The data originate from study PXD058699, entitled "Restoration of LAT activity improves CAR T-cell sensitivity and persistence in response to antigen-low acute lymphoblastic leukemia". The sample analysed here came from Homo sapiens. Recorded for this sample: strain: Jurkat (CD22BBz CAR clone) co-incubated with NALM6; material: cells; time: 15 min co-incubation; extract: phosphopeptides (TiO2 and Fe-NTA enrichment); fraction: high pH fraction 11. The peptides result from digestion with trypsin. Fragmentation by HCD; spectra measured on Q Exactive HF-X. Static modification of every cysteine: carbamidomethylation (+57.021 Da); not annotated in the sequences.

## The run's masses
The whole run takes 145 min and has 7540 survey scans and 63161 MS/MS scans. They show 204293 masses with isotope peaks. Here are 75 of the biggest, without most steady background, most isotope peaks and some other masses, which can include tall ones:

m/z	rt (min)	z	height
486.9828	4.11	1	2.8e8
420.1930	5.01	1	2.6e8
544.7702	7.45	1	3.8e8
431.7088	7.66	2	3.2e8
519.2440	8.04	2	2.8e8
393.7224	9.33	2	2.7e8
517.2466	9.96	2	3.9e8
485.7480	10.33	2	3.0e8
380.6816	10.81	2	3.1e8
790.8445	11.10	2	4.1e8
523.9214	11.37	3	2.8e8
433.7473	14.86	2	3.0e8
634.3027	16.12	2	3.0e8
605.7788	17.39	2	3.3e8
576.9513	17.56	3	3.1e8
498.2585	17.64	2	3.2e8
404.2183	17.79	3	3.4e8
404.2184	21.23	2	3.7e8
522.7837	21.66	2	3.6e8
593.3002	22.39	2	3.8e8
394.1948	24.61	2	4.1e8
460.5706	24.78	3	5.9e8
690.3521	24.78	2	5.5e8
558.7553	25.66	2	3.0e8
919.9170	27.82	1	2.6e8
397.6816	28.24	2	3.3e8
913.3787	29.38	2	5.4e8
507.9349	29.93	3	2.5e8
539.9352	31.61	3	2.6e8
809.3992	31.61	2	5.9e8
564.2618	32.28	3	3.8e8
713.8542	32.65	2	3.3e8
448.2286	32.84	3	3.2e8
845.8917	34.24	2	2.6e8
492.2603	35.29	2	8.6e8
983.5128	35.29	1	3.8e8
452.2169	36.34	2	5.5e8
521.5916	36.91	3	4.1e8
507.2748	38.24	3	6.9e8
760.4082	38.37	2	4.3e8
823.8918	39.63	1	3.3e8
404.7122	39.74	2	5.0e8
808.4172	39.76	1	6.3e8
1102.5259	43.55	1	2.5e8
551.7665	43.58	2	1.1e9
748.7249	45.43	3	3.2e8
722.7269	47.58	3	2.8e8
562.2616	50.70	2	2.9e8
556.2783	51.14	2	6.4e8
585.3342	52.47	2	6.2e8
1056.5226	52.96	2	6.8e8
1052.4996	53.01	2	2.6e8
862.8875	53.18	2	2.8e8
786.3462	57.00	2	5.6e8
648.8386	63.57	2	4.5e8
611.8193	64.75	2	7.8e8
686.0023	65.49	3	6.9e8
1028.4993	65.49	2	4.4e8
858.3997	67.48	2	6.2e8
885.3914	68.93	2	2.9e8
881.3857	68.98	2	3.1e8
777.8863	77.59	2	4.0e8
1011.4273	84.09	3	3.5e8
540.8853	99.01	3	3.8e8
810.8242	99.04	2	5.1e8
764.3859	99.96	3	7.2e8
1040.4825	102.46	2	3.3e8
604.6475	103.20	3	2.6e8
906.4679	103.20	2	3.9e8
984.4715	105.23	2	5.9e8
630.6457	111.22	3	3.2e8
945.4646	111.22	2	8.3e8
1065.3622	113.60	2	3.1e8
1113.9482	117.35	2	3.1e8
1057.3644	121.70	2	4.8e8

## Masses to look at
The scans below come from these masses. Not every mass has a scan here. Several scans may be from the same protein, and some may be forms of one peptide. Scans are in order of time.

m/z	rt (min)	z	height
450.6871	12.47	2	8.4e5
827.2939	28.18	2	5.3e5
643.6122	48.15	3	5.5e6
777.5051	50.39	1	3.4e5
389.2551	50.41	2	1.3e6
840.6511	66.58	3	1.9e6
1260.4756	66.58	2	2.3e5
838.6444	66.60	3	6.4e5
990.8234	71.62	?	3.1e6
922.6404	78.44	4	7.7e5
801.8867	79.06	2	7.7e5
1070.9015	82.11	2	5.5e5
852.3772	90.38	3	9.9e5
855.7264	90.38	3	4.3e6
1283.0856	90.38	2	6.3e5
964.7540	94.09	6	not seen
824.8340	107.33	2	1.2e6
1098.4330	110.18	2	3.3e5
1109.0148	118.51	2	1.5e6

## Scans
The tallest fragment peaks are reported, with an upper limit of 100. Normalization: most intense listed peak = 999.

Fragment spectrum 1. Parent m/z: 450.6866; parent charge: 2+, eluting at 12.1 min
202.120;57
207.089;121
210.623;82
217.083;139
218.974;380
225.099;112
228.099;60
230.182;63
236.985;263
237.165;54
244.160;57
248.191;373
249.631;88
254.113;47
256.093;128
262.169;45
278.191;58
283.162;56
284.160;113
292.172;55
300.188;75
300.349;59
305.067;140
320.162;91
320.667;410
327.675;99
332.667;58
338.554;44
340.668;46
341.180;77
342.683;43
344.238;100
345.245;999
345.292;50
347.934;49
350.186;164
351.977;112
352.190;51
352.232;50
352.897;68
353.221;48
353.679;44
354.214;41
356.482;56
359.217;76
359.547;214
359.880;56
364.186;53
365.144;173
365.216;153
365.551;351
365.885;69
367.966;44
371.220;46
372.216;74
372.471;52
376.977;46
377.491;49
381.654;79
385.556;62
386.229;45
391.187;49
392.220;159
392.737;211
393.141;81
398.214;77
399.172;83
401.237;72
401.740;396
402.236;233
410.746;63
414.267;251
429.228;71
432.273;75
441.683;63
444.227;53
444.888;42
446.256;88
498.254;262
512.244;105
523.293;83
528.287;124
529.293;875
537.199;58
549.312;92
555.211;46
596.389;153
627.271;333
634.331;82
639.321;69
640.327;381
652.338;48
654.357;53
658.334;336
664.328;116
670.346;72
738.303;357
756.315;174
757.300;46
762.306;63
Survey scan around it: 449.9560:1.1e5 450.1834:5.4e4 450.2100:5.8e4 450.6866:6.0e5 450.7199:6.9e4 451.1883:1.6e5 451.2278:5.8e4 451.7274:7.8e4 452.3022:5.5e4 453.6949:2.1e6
Ions assigned: 248.191: y2; 345.245: y3; 512.244: y4; 627.271: y5; 756.315: y6; 230.182: y2-H2O; 414.267: y4-H3PO4; 529.293: y5-H3PO4; 658.334: y6-H3PO4; 738.303: y6-H2O; 256.093: b3-H2O; 555.211: b6-H3PO4; 441.683: p-H2O++
Putative peptide: GSEDS(ph)PPK(+4), 99%
From: Phosphatidylserine synthase 1 (PTDSS1, P48651)

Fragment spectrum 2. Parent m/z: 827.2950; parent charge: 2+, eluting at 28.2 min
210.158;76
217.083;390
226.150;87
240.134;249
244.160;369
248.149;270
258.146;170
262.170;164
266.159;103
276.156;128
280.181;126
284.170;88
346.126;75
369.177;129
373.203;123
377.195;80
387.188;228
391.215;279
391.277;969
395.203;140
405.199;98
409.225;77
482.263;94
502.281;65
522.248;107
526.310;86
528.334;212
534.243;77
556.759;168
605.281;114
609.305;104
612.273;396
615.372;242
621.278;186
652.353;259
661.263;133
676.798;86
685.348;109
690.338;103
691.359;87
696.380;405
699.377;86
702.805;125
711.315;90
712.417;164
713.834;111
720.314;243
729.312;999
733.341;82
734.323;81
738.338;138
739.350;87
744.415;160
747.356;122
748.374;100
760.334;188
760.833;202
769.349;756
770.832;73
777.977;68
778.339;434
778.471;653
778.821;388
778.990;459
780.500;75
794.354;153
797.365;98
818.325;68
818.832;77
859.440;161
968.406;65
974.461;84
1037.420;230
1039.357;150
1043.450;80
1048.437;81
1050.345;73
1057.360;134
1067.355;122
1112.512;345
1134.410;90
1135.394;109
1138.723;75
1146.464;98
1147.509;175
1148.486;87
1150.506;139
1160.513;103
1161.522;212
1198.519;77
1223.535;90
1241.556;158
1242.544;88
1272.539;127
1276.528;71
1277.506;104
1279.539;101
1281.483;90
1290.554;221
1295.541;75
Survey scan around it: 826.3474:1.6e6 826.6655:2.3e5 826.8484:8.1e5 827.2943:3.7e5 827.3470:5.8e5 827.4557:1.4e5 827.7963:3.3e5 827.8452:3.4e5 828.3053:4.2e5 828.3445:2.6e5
Ions assigned: 391.277: y3; 528.334: y4; 615.372: y5; 744.415: y6; 859.440: y7; 974.461: y8; 217.083: b2; 346.126: b3; 522.248: y9-H3PO4++
Putative peptide: SEES(ph)S(ph)DDESHPLR(+6), 90%
From: Exonuclease 1 (EXO1, Q9UQ84)

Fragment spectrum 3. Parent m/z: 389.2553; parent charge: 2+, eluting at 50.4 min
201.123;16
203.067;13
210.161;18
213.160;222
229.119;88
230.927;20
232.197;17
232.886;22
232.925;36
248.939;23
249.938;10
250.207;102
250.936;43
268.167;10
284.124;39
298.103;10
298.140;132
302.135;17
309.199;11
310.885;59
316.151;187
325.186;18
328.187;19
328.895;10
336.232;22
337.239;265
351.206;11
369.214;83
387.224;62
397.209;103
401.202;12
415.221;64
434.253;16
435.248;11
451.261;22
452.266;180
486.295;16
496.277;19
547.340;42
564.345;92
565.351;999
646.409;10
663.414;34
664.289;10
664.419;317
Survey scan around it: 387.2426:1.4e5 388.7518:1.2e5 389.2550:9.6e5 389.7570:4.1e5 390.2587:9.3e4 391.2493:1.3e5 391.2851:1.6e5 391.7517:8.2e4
Ions assigned: 250.207: y2; 337.239: y3; 452.266: y4; 565.351: y5; 664.419: y6; 213.160: b2; 232.197: y2-H2O; 434.253: y4-H2O; 547.340: y5-H2O; 646.409: y6-H2O; 201.123: int(LD-CO); 203.067: int(DS); 229.119: int(LD); 284.124: int(DSV-H2O); 298.140: int(LDS-H2O); 302.135: int(DSV); 316.151: int(LDS); 328.187: int(VLD); 415.221: int(VLDS)
Putative peptide: LVLDSVK(+4), 99%
From: Tubulin-specific chaperone A (TBCA, O75347)

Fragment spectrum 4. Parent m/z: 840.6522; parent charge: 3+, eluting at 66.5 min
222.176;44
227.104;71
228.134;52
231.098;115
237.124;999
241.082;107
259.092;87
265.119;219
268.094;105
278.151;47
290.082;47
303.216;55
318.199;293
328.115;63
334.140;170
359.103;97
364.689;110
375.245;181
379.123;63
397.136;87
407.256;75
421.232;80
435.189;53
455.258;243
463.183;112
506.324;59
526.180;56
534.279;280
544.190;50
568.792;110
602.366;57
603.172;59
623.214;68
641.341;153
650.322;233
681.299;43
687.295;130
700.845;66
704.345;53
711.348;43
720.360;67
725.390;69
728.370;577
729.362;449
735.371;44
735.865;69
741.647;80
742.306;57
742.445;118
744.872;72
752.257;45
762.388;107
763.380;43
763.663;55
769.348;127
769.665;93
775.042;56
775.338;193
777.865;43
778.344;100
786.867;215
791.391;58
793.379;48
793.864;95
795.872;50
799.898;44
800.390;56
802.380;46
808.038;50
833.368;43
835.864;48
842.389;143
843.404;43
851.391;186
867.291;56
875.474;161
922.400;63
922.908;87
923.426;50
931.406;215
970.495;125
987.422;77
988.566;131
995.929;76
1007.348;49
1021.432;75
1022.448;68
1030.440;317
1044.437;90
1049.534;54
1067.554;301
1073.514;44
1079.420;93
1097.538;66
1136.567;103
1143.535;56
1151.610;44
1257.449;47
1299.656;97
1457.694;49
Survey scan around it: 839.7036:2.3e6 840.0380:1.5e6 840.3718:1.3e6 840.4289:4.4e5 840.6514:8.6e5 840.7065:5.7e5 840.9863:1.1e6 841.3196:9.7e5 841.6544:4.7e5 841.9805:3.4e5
Ions assigned: 318.199: y2; 455.258: y3; 228.134: y3++; 641.341: y4; 728.370: y5; 364.689: y5++; 421.232: y6++; 970.495: y7; 1067.554: y8; 534.279: y8++; 778.344: y12++; 835.864: y13++; 265.119: b2; 711.348: y5-NH3; 1049.534: y8-H2O; 1136.567: y9-H3PO4; 568.792: y9-H3PO4++; 650.322: y10-H3PO4++; 700.845: y11-H3PO4++; 1457.694: y12-H3PO4; 729.362: y12-H3PO4++; 769.348: y12-H2O++; 786.867: y13-H3PO4++; 851.391: y14-H3PO4++; 931.406: y15-H3PO4++; 995.929: y16-H3PO4++; 1079.420: y17-H3PO4++; 334.140: b3-H3PO4; 463.183: b4-H3PO4; 623.214: b5-H3PO4; 752.257: b6-H3PO4; 867.291: b7-H3PO4; 237.124: a2; 227.104: int(PE); 290.082: int(EC)
Putative peptide: TYS(ph)ECEDGTYS(ph)PEISWHHR(+6), 98%
From: Phosphatidylserine synthase 1 (PTDSS1, P48651)

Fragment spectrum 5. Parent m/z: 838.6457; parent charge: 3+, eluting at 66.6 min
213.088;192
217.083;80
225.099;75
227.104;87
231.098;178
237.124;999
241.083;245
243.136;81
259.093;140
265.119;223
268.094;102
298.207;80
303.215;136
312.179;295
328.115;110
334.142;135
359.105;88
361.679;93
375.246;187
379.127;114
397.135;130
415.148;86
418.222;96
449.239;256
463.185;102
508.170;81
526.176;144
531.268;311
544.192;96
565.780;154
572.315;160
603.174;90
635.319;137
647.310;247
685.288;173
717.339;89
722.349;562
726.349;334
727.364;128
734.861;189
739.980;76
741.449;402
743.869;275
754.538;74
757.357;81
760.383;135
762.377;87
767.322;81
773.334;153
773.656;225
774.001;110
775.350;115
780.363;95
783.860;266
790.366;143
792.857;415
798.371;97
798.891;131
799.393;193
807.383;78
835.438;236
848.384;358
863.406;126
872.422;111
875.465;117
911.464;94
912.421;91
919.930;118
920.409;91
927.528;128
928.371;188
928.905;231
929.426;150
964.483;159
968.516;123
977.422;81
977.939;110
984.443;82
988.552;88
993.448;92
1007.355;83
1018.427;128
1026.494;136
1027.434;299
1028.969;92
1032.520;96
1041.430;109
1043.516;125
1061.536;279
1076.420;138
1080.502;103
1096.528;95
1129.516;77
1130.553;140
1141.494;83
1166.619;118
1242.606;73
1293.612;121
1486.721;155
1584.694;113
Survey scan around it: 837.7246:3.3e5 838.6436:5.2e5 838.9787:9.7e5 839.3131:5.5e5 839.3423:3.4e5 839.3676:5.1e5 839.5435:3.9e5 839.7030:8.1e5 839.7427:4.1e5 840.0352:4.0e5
Relative to scan 4, the neutral mass is about 6.02 Da lighter. Shared peaks include that scan's b2. Moved by the same mass, divided by the ion's charge: scan 4's y2 to 312.179, y3 to 449.239, y4 to 635.319, y5 to 722.349, y5++ to 361.679.
Ions assigned: 312.179: y2; 449.239: y3; 635.319: y4; 722.349: y5; 361.679: y5++; 835.438: y6; 418.222: y6++; 964.483: y7; 1061.536: y8; 531.268: y8++; 265.119: b2; 1043.516: y8-H2O; 1130.553: y9-H3PO4; 565.780: y9-H3PO4++; 1293.612: y10-H3PO4; 647.310: y10-H3PO4++; 726.349: y12-H3PO4++; 783.860: y13-H3PO4++; 848.384: y14-H3PO4++; 1076.420: y17-H3PO4++; 334.142: b3-H3PO4; 463.185: b4-H3PO4; 237.124: a2
Putative peptide: TYS(ph)ECEDGTYS(ph)PEISWHHR, 99%
From: Phosphatidylserine synthase 1 (PTDSS1, P48651)

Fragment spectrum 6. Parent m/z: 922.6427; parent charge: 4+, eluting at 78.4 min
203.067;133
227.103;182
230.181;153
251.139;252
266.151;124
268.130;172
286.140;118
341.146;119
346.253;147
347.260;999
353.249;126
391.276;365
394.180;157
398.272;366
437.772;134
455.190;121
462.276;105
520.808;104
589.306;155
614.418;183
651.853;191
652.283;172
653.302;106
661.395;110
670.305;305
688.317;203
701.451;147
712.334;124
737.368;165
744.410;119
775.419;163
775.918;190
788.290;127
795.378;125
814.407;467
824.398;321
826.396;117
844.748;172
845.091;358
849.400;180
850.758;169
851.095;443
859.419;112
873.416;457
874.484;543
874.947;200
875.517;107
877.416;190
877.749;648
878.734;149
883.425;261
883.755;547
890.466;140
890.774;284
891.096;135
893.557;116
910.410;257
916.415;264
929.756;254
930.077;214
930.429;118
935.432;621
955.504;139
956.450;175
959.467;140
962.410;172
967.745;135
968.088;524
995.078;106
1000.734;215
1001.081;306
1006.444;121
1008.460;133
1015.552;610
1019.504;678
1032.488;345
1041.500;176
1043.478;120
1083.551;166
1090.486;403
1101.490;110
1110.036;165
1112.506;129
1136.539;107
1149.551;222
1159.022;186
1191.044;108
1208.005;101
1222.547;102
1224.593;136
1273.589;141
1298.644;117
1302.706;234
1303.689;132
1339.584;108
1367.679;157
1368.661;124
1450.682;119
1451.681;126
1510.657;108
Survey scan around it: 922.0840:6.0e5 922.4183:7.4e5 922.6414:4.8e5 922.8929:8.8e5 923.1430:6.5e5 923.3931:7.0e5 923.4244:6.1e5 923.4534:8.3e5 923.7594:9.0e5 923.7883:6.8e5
Ions assigned: 391.276: y3; 744.410: y6; 1208.005: y20++; 1000.734: y25+++; 203.067: b2; 688.317: b7; 1101.490: b20++; 956.450: y8-H2O; 1043.478: y9-H3PO4; 1008.460: y17-H3PO4++; 1159.022: y20-H3PO4++; 670.305: b7-H2O
Putative peptide: SDSPTSLPENNMSDVSQLK(+4)S(ph)EESS(ph)DDESHPLR(+6), 10% / SDSPTSLPENNMSDVSQLK(+4)SEES(ph)S(ph)DDESHPLR(+6), 10% / SDSPTSLPENNMSDVS(ph)QLK(+4)SEESS(ph)DDESHPLR(+6), 10% / SDSPTSLPENNMSDVSQLK(+4)S(ph)EESSDDES(ph)HPLR(+6), 10% / other, 60%
The doubt is over which residue is modified.
From: Exonuclease 1 (EXO1, Q9UQ84), if the peptide is right

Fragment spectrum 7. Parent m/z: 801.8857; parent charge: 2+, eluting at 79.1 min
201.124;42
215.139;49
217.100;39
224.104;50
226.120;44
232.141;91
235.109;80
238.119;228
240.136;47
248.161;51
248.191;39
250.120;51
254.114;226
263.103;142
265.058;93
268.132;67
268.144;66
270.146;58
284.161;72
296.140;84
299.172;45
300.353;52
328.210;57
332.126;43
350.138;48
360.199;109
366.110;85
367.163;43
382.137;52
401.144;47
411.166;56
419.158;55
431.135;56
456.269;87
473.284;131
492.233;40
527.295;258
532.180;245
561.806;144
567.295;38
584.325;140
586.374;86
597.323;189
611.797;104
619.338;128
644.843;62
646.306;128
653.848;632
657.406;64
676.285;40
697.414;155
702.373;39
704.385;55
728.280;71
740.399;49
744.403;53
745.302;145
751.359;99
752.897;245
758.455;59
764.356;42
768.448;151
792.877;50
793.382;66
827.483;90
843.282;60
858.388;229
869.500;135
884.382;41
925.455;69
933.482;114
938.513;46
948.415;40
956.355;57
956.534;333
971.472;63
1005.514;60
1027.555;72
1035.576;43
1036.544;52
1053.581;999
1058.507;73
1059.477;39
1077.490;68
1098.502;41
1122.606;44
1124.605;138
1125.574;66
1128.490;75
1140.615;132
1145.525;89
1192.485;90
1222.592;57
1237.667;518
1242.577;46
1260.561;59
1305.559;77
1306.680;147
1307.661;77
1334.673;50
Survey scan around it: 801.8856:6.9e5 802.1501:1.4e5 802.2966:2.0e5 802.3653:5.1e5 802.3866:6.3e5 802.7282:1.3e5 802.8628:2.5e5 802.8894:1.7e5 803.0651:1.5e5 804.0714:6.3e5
Ions assigned: 328.210: y2; 456.269: y3; 584.325: y4; 697.414: y5; 768.448: y6; 869.500: y7; 956.534: y8; 1053.581: y9; 527.295: y9++; 1140.615: y10; 1237.667: y11; 619.338: y11++; 751.359: y13++; 366.110: b3; 567.295: y4-NH3; 938.513: y8-H2O; 1035.576: y9-H2O; 1036.544: y9-NH3; 1122.606: y10-H2O; 561.806: y10-H2O++; 1306.680: y12-H3PO4; 653.848: y12-H3PO4++; 702.373: y13-H3PO4++; 268.132: b3-H3PO4; 532.180: b5-H2O; 752.897: p-H3PO4++; 792.877: p-H2O++; 793.382: p-NH3++; 265.058: int(PS(ph))
Putative peptide: TPS(ph)PSPSTALQQFR(+6), 99%
From: Exonuclease 1 (EXO1, Q9UQ84)

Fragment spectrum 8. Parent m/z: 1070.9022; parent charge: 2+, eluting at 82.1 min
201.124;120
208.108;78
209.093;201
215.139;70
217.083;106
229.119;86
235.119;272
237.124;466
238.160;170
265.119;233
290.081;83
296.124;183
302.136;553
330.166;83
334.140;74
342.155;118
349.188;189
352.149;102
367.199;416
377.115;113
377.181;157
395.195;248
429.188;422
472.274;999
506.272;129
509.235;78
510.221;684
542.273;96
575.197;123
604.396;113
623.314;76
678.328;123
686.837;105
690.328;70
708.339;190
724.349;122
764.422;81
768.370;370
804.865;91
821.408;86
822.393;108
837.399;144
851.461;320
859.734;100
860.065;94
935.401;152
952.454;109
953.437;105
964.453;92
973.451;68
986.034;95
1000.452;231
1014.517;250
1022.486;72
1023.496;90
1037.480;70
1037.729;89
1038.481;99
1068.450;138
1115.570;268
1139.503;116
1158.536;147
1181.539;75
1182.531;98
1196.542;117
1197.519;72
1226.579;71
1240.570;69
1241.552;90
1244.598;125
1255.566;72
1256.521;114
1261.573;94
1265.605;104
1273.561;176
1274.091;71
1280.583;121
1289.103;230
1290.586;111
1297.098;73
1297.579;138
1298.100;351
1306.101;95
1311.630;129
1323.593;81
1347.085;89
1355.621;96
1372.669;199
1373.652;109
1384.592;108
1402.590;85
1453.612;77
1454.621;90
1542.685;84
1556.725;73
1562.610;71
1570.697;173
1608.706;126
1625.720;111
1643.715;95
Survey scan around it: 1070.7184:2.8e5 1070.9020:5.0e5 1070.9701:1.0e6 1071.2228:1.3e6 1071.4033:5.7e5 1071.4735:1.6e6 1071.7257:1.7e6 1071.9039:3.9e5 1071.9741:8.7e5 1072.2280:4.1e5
Ions assigned: 342.155: y2; 429.188: y3; 542.273: y4; 768.370: y6; 265.119: b2; 352.149: b3; 837.399: y7-H3PO4; 1000.452: y8-H3PO4; 1158.536: y10-H3PO4; 1273.561: y11-H3PO4; 1402.590: y12-H3PO4; 1562.610: y13-H3PO4; 334.140: b3-H2O; 237.124: a2
Putative peptide: TYSECEDGTYS(ph)PEISWH, 85% / other, 15%
From: Phosphatidylserine synthase 1 (PTDSS1, P48651)

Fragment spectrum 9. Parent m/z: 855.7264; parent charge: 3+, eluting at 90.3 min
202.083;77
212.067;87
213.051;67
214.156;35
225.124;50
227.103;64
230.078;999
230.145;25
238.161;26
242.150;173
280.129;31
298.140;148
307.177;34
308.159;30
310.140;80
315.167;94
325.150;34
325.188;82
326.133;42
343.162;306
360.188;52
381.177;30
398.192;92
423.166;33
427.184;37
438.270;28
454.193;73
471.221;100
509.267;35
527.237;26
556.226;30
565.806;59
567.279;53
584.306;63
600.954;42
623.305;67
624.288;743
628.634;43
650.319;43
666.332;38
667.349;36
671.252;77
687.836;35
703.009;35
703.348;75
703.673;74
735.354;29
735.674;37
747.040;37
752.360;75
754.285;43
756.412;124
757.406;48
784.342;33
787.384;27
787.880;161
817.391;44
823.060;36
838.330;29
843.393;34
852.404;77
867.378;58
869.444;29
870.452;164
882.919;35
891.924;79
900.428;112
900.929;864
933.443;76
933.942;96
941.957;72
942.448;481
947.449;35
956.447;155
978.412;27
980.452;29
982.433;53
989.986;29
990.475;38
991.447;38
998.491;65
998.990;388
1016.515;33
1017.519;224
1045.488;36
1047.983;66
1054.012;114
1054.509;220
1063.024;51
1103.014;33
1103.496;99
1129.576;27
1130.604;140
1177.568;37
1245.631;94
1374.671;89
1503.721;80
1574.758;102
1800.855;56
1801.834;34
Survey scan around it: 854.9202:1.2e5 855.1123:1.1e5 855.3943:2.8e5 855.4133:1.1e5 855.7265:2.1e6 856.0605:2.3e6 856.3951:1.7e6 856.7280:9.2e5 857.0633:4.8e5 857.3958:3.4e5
Ions assigned: 238.161: y2; 398.192: y3; 527.237: y4; 624.288: y5; 756.412: y6; 870.452: y7; 1017.519: y8; 509.267: y8++; 1130.604: y9; 565.806: y9++; 1245.631: y10; 1374.671: y11; 687.836: y11++; 1503.721: y12; 752.360: y12++; 1574.758: y13; 787.880: y13++; 852.404: y14++; 1800.855: y15; 900.929: y15++; 991.447: y16++; 1047.983: y17++; 230.078: b2; 343.162: b3; 471.221: b4; 584.306: b5; 843.393: y14-H2O++; 891.924: y15-H2O++; 942.448: y16-H3PO4++; 982.433: y16-H2O++; 998.990: y17-H3PO4++; 1063.024: y18-H3PO4++; 1103.014: y18-H2O++; 1103.496: y18-NH3++; 212.067: b2-H2O; 213.051: b2-NH3; 325.150: b3-H2O; 326.133: b3-NH3; 454.193: b4-NH3; 567.279: b5-NH3; 667.349: b6-H3PO4; 202.083: a2; 315.167: a3; 823.060: p-H3PO4+++; 214.156: int(IQ-CO); 227.103: int(PE); 242.150: int(IQ); 280.129: int(PEA-H2O); 298.140: int(PEA); 423.166: int(QLT(ph)); 427.184: int(PEAE); 556.226: int(PEAEE); 671.252: int(PEAEED)
Putative peptide: DNIQLT(ph)PEAEEDIFNK(+4)PECGR(+6), 99%
From: Exonuclease 1 (EXO1, Q9UQ84)

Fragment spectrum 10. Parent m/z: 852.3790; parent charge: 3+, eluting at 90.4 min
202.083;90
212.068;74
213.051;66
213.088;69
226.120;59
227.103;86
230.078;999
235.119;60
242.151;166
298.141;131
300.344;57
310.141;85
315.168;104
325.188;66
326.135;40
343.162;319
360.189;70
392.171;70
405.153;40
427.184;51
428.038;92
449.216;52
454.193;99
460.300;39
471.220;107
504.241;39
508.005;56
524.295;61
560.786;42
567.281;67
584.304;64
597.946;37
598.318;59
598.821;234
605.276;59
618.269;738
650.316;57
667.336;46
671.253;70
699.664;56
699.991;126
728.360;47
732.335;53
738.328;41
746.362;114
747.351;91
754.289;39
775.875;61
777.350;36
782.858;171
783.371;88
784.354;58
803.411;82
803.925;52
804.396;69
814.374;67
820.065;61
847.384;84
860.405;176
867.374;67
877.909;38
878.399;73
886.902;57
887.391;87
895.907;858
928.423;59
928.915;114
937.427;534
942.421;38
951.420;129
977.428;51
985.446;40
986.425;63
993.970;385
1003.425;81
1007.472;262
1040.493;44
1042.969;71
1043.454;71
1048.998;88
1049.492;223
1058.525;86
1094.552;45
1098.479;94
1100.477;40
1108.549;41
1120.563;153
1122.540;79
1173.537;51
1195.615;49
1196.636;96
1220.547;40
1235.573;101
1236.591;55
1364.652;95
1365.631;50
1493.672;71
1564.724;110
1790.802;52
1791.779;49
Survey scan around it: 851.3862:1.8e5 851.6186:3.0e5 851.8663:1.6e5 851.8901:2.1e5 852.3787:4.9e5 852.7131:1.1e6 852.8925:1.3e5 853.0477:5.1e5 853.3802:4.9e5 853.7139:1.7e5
Compared with scan 9, this peptide measures about 10.04 Da lighter. The peaks in common include that scan's b2, b3, b4 and b5. Shifted by that mass, divided by the ion's charge: scan 9's y6 to 746.362, y7 to 860.405, y8 to 1007.472, y8++ to 504.241, y9 to 1120.563.
Ions assigned: 392.171: y3; 618.269: y5; 746.362: y6; 860.405: y7; 1007.472: y8; 504.241: y8++; 1120.563: y9; 560.786: y9++; 1235.573: y10; 1364.652: y11; 1493.672: y12; 747.351: y12++; 1564.724: y13; 782.858: y13++; 847.384: y14++; 1790.802: y15; 895.907: y15++; 986.425: y16++; 1042.969: y17++; 1220.547: y20++; 230.078: b2; 343.162: b3; 471.220: b4; 584.304: b5; 728.360: y6-H2O; 738.328: y12-H2O++; 886.902: y15-H2O++; 887.391: y15-NH3++; 937.427: y16-H3PO4++; 993.970: y17-H3PO4++; 1098.479: y18-NH3++; 212.068: b2-H2O; 213.051: b2-NH3; 326.135: b3-NH3; 454.193: b4-NH3; 567.281: b5-NH3; 667.336: b6-H3PO4; 1791.779: b15-H2O; 202.083: a2; 315.168: a3; 227.103: int(PE); 242.151: int(IQ); 298.141: int(PEA); 427.184: int(PEAE); 671.253: int(PEAEED)
Putative peptide: DNIQLT(ph)PEAEEDIFNKPECGR, 99%
From: Exonuclease 1 (EXO1, Q9UQ84)

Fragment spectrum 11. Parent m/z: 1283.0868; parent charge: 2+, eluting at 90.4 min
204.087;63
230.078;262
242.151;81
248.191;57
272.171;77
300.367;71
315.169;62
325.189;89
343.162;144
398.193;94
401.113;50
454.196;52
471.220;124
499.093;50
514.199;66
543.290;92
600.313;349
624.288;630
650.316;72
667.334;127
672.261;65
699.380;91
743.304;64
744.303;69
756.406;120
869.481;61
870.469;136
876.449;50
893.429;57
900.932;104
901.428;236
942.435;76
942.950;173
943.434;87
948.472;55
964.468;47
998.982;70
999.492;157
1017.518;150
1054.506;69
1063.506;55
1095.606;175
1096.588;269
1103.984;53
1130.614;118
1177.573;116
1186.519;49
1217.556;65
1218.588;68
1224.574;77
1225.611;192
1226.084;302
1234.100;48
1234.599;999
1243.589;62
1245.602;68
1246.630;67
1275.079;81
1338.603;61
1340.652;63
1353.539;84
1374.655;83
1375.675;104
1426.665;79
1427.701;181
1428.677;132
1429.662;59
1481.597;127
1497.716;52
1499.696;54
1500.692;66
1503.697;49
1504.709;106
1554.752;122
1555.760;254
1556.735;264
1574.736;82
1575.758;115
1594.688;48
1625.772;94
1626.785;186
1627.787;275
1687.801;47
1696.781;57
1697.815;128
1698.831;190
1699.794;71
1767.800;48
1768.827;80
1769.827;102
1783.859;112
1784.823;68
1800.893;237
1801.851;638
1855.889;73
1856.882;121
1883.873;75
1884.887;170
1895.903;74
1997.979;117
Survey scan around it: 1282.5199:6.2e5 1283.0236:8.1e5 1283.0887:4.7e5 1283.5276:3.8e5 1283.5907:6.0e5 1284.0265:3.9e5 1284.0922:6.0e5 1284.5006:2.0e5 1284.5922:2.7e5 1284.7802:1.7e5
Same neutral mass as scan 9, in a different charge state and at about the same time. Recurring here: that scan's y5, y6, y8, y9, y11, y12, y13 and y15++.
Ions assigned: 398.193: y3; 624.288: y5; 756.406: y6; 1017.518: y8; 1130.614: y9; 1374.655: y11; 1503.697: y12; 1574.736: y13; 900.932: y15++; 230.078: b2; 343.162: b3; 471.220: b4; 999.492: y8-H2O; 1556.735: y13-H2O; 1883.873: y16-H3PO4; 942.435: y16-H3PO4++; 998.982: y17-H3PO4++; 454.196: b4-NH3; 667.334: b6-H3PO4; 893.429: b8-H3PO4; 964.468: b9-H3PO4; 315.169: a3; 1234.100: p-H3PO4++
Putative peptide: DNIQLT(ph)PEAEEDIFNK(+4)PECGR(+6), 99%
From: Exonuclease 1 (EXO1, Q9UQ84)

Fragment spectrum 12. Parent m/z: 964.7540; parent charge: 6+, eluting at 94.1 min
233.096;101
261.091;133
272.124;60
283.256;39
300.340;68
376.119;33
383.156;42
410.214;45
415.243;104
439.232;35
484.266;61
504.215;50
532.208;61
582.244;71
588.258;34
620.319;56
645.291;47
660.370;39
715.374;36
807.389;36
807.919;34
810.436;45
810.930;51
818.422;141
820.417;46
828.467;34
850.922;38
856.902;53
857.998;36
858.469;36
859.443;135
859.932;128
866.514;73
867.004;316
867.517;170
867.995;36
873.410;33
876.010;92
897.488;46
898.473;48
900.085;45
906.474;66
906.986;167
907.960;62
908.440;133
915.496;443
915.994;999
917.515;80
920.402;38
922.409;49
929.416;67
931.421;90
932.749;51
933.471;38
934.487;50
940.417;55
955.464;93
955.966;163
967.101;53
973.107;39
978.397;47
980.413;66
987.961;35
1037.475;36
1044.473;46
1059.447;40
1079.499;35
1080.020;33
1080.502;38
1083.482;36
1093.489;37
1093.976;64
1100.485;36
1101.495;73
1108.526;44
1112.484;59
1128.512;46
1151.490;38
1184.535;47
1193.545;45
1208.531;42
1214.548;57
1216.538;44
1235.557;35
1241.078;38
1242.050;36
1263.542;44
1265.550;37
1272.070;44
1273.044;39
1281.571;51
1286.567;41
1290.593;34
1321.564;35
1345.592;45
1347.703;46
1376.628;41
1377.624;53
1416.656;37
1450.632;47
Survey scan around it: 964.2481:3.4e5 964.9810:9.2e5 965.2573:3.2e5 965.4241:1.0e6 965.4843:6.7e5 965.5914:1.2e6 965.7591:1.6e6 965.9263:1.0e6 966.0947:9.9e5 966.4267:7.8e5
Ions assigned: no ion series assigned
Putative peptide: unidentified

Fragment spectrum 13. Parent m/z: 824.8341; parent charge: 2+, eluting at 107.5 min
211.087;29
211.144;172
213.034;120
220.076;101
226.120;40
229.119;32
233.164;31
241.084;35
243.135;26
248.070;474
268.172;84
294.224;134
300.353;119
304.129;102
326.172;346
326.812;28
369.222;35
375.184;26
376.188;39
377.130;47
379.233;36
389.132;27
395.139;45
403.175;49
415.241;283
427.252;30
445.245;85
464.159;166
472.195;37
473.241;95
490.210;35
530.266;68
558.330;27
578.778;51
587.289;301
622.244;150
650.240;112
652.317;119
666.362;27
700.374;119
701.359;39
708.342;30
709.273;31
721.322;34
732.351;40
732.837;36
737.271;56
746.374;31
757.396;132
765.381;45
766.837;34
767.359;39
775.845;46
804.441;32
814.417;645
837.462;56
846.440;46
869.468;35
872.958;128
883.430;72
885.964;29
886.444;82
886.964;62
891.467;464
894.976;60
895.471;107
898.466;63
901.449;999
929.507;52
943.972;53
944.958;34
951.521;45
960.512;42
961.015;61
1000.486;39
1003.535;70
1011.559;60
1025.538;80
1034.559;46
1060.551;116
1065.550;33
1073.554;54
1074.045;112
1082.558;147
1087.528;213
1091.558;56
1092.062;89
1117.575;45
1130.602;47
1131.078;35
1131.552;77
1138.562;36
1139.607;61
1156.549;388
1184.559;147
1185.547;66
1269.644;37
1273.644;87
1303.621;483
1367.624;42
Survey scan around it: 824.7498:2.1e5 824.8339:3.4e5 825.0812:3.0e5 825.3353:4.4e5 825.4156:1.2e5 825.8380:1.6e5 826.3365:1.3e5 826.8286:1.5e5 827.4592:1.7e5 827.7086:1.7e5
Ions assigned: 268.172: y2; 415.241: y3; 530.266: y4; 587.289: y5; 700.374: y6; 757.396: y7; 814.417: y8; 901.449: y9; 1087.528: y10; 248.070: b2; 395.139: b3; 1156.549: y11-H3PO4; 578.778: y11-H3PO4++; 1303.621: y12-H3PO4; 652.317: y12-H3PO4++; 377.130: b3-H2O; 464.159: b4-H3PO4; 650.240: b5-H3PO4; 737.271: b6-H3PO4; 220.076: a2; 775.845: p-H3PO4++
Putative peptide: SCFS(ph)WSGGLGDFSR(+6), 99%
From: Exonuclease 1 (EXO1, Q9UQ84)

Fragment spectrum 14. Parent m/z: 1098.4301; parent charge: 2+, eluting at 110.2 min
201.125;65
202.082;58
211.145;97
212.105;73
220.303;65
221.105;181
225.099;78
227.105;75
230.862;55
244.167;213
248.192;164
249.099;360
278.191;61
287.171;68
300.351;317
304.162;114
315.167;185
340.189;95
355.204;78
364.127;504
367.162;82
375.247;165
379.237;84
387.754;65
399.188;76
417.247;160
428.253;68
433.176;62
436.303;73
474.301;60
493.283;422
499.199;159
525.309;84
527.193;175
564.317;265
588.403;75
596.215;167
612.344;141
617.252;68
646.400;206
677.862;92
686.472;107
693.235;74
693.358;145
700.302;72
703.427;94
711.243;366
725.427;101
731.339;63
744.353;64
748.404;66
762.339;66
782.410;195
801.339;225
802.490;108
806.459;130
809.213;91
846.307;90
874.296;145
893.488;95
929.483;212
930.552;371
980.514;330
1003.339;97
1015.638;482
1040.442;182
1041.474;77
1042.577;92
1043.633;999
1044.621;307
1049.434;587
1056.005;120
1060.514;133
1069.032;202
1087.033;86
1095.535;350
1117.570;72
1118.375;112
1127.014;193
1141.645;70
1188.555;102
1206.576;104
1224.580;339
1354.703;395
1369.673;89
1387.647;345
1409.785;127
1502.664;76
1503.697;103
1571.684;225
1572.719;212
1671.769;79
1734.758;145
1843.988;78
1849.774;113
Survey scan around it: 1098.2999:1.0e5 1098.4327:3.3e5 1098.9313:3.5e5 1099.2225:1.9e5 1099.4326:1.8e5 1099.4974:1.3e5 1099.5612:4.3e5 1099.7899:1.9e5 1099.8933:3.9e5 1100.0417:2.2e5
Ions assigned: 304.162: y2; 417.247: y3; 564.317: y4; 693.358: y5; 893.488: y7; 980.514: y8; 1095.535: y9; 1224.580: y10; 1387.647: y11; 1502.664: y12; 249.099: b2; 364.127: b3; 527.193: b4; 809.213: b6; 1206.576: y10-H2O; 1571.684: y13-H3PO4; 1734.758: y14-H3PO4; 1849.774: y15-H3PO4; 596.215: b5-H3PO4; 711.243: b6-H3PO4; 874.296: b7-H3PO4; 1003.339: b8-H3PO4; 1118.375: b9-H3PO4; 221.105: a2; 499.199: a4; 1049.434: p-H3PO4++
Putative peptide: (pyro)-QHDYS(ph)DYEDSSLEFLER, 99%
From: PHD finger protein 20-like protein 1 (PHF20L1, A8MW92)

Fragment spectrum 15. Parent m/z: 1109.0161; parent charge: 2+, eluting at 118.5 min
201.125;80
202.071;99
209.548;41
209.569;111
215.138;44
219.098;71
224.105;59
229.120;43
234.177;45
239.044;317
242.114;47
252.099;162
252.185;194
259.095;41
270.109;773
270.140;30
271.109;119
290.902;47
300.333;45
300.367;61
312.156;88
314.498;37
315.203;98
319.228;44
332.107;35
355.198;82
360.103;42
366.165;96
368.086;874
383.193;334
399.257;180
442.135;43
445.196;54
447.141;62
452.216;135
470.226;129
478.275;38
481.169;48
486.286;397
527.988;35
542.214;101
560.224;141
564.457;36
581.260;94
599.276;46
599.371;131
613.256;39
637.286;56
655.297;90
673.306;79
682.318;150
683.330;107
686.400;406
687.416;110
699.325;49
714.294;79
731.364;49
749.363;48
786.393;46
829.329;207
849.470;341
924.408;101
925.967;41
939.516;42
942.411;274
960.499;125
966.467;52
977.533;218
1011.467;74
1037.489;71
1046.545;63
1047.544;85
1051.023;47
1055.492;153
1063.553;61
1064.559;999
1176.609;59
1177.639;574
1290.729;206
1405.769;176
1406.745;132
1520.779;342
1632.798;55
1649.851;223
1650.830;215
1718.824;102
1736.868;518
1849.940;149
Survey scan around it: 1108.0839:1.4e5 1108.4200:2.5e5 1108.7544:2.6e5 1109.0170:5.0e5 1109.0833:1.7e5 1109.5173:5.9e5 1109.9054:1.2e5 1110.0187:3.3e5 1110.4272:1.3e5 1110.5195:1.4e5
Ions assigned: 252.185: y2; 399.257: y3; 486.286: y4; 599.371: y5; 686.400: y6; 849.470: y7; 977.533: y8; 1064.559: y9; 1177.639: y10; 1290.729: y11; 1405.769: y12; 1520.779: y13; 1649.851: y14; 1736.868: y15; 1849.940: y16; 239.044: b2; 368.086: b3; 481.169: b4; 234.177: y2-H2O; 960.499: y8-NH3; 1046.545: y9-H2O; 1047.544: y9-NH3; 1632.798: y14-NH3; 1718.824: y15-H2O; 270.109: b3-H3PO4; 383.193: b4-H3PO4; 470.226: b5-H3PO4; 599.276: b6-H3PO4; 714.294: b7-H3PO4; 829.329: b8-H3PO4; 942.411: b9-H3PO4; 1055.492: b10-H3PO4; 201.125: int(LS); 229.120: int(DL); 332.107: int(SED); 360.103: int(EDD); 445.196: int(LSED)
Putative peptide: S(ph)AELSEDDLLSQYSLSFTK(+4), 99%
From: Exonuclease 1 (EXO1, Q9UQ84)

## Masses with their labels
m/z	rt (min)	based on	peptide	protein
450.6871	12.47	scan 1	GSEDS(ph)PPK(+4)	PTDSS1
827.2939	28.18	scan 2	SEES(ph)S(ph)DDESHPLR(+6)	EXO1
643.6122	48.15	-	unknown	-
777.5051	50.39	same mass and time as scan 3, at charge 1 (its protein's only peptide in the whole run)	LVLDSVK(+4)	TBCA (rests on one peptide)
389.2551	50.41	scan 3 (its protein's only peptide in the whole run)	LVLDSVK(+4)	TBCA (rests on one peptide)
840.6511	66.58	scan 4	TYS(ph)ECEDGTYS(ph)PEISWHHR(+6)	PTDSS1
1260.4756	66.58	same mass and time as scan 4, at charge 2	TYS(ph)ECEDGTYS(ph)PEISWHHR(+6)	PTDSS1
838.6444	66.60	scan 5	TYS(ph)ECEDGTYS(ph)PEISWHHR	PTDSS1
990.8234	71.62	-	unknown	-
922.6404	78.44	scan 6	SDSPTSLPENNMSDVSQLK(+4)S(ph)EESS(ph)DDESHPLR(+6) (only a guess)	EXO1, if the peptide is right
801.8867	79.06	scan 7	TPS(ph)PSPSTALQQFR(+6)	EXO1
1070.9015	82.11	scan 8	TYSECEDGTYS(ph)PEISWH	PTDSS1
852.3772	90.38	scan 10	DNIQLT(ph)PEAEEDIFNKPECGR	EXO1
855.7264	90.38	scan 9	DNIQLT(ph)PEAEEDIFNK(+4)PECGR(+6)	EXO1
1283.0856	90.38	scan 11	DNIQLT(ph)PEAEEDIFNK(+4)PECGR(+6)	EXO1
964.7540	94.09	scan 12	unknown	-
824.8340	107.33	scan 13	SCFS(ph)WSGGLGDFSR(+6)	EXO1
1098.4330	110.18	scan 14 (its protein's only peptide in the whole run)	(pyro)-QHDYS(ph)DYEDSSLEFLER	PHF20L1 (rests on one peptide)
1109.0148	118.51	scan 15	S(ph)AELSEDDLLSQYSLSFTK(+4)	EXO1

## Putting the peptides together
- Scans 1, 4, 5 and 8: 3 peptides of Phosphatidylserine synthase 1 (PTDSS1, P48651). These scans cover residues 415-433 and 438-445 of its 473 residues.
- Scans 2, 7, 9, 10, 11, 13 and 15: 5 peptides of Exonuclease 1 (EXO1, Q9UQ84). These scans cover residues 422-440, 607-634, 656-668 and 819-839 of its 846 residues. Scan 6 may belong here too.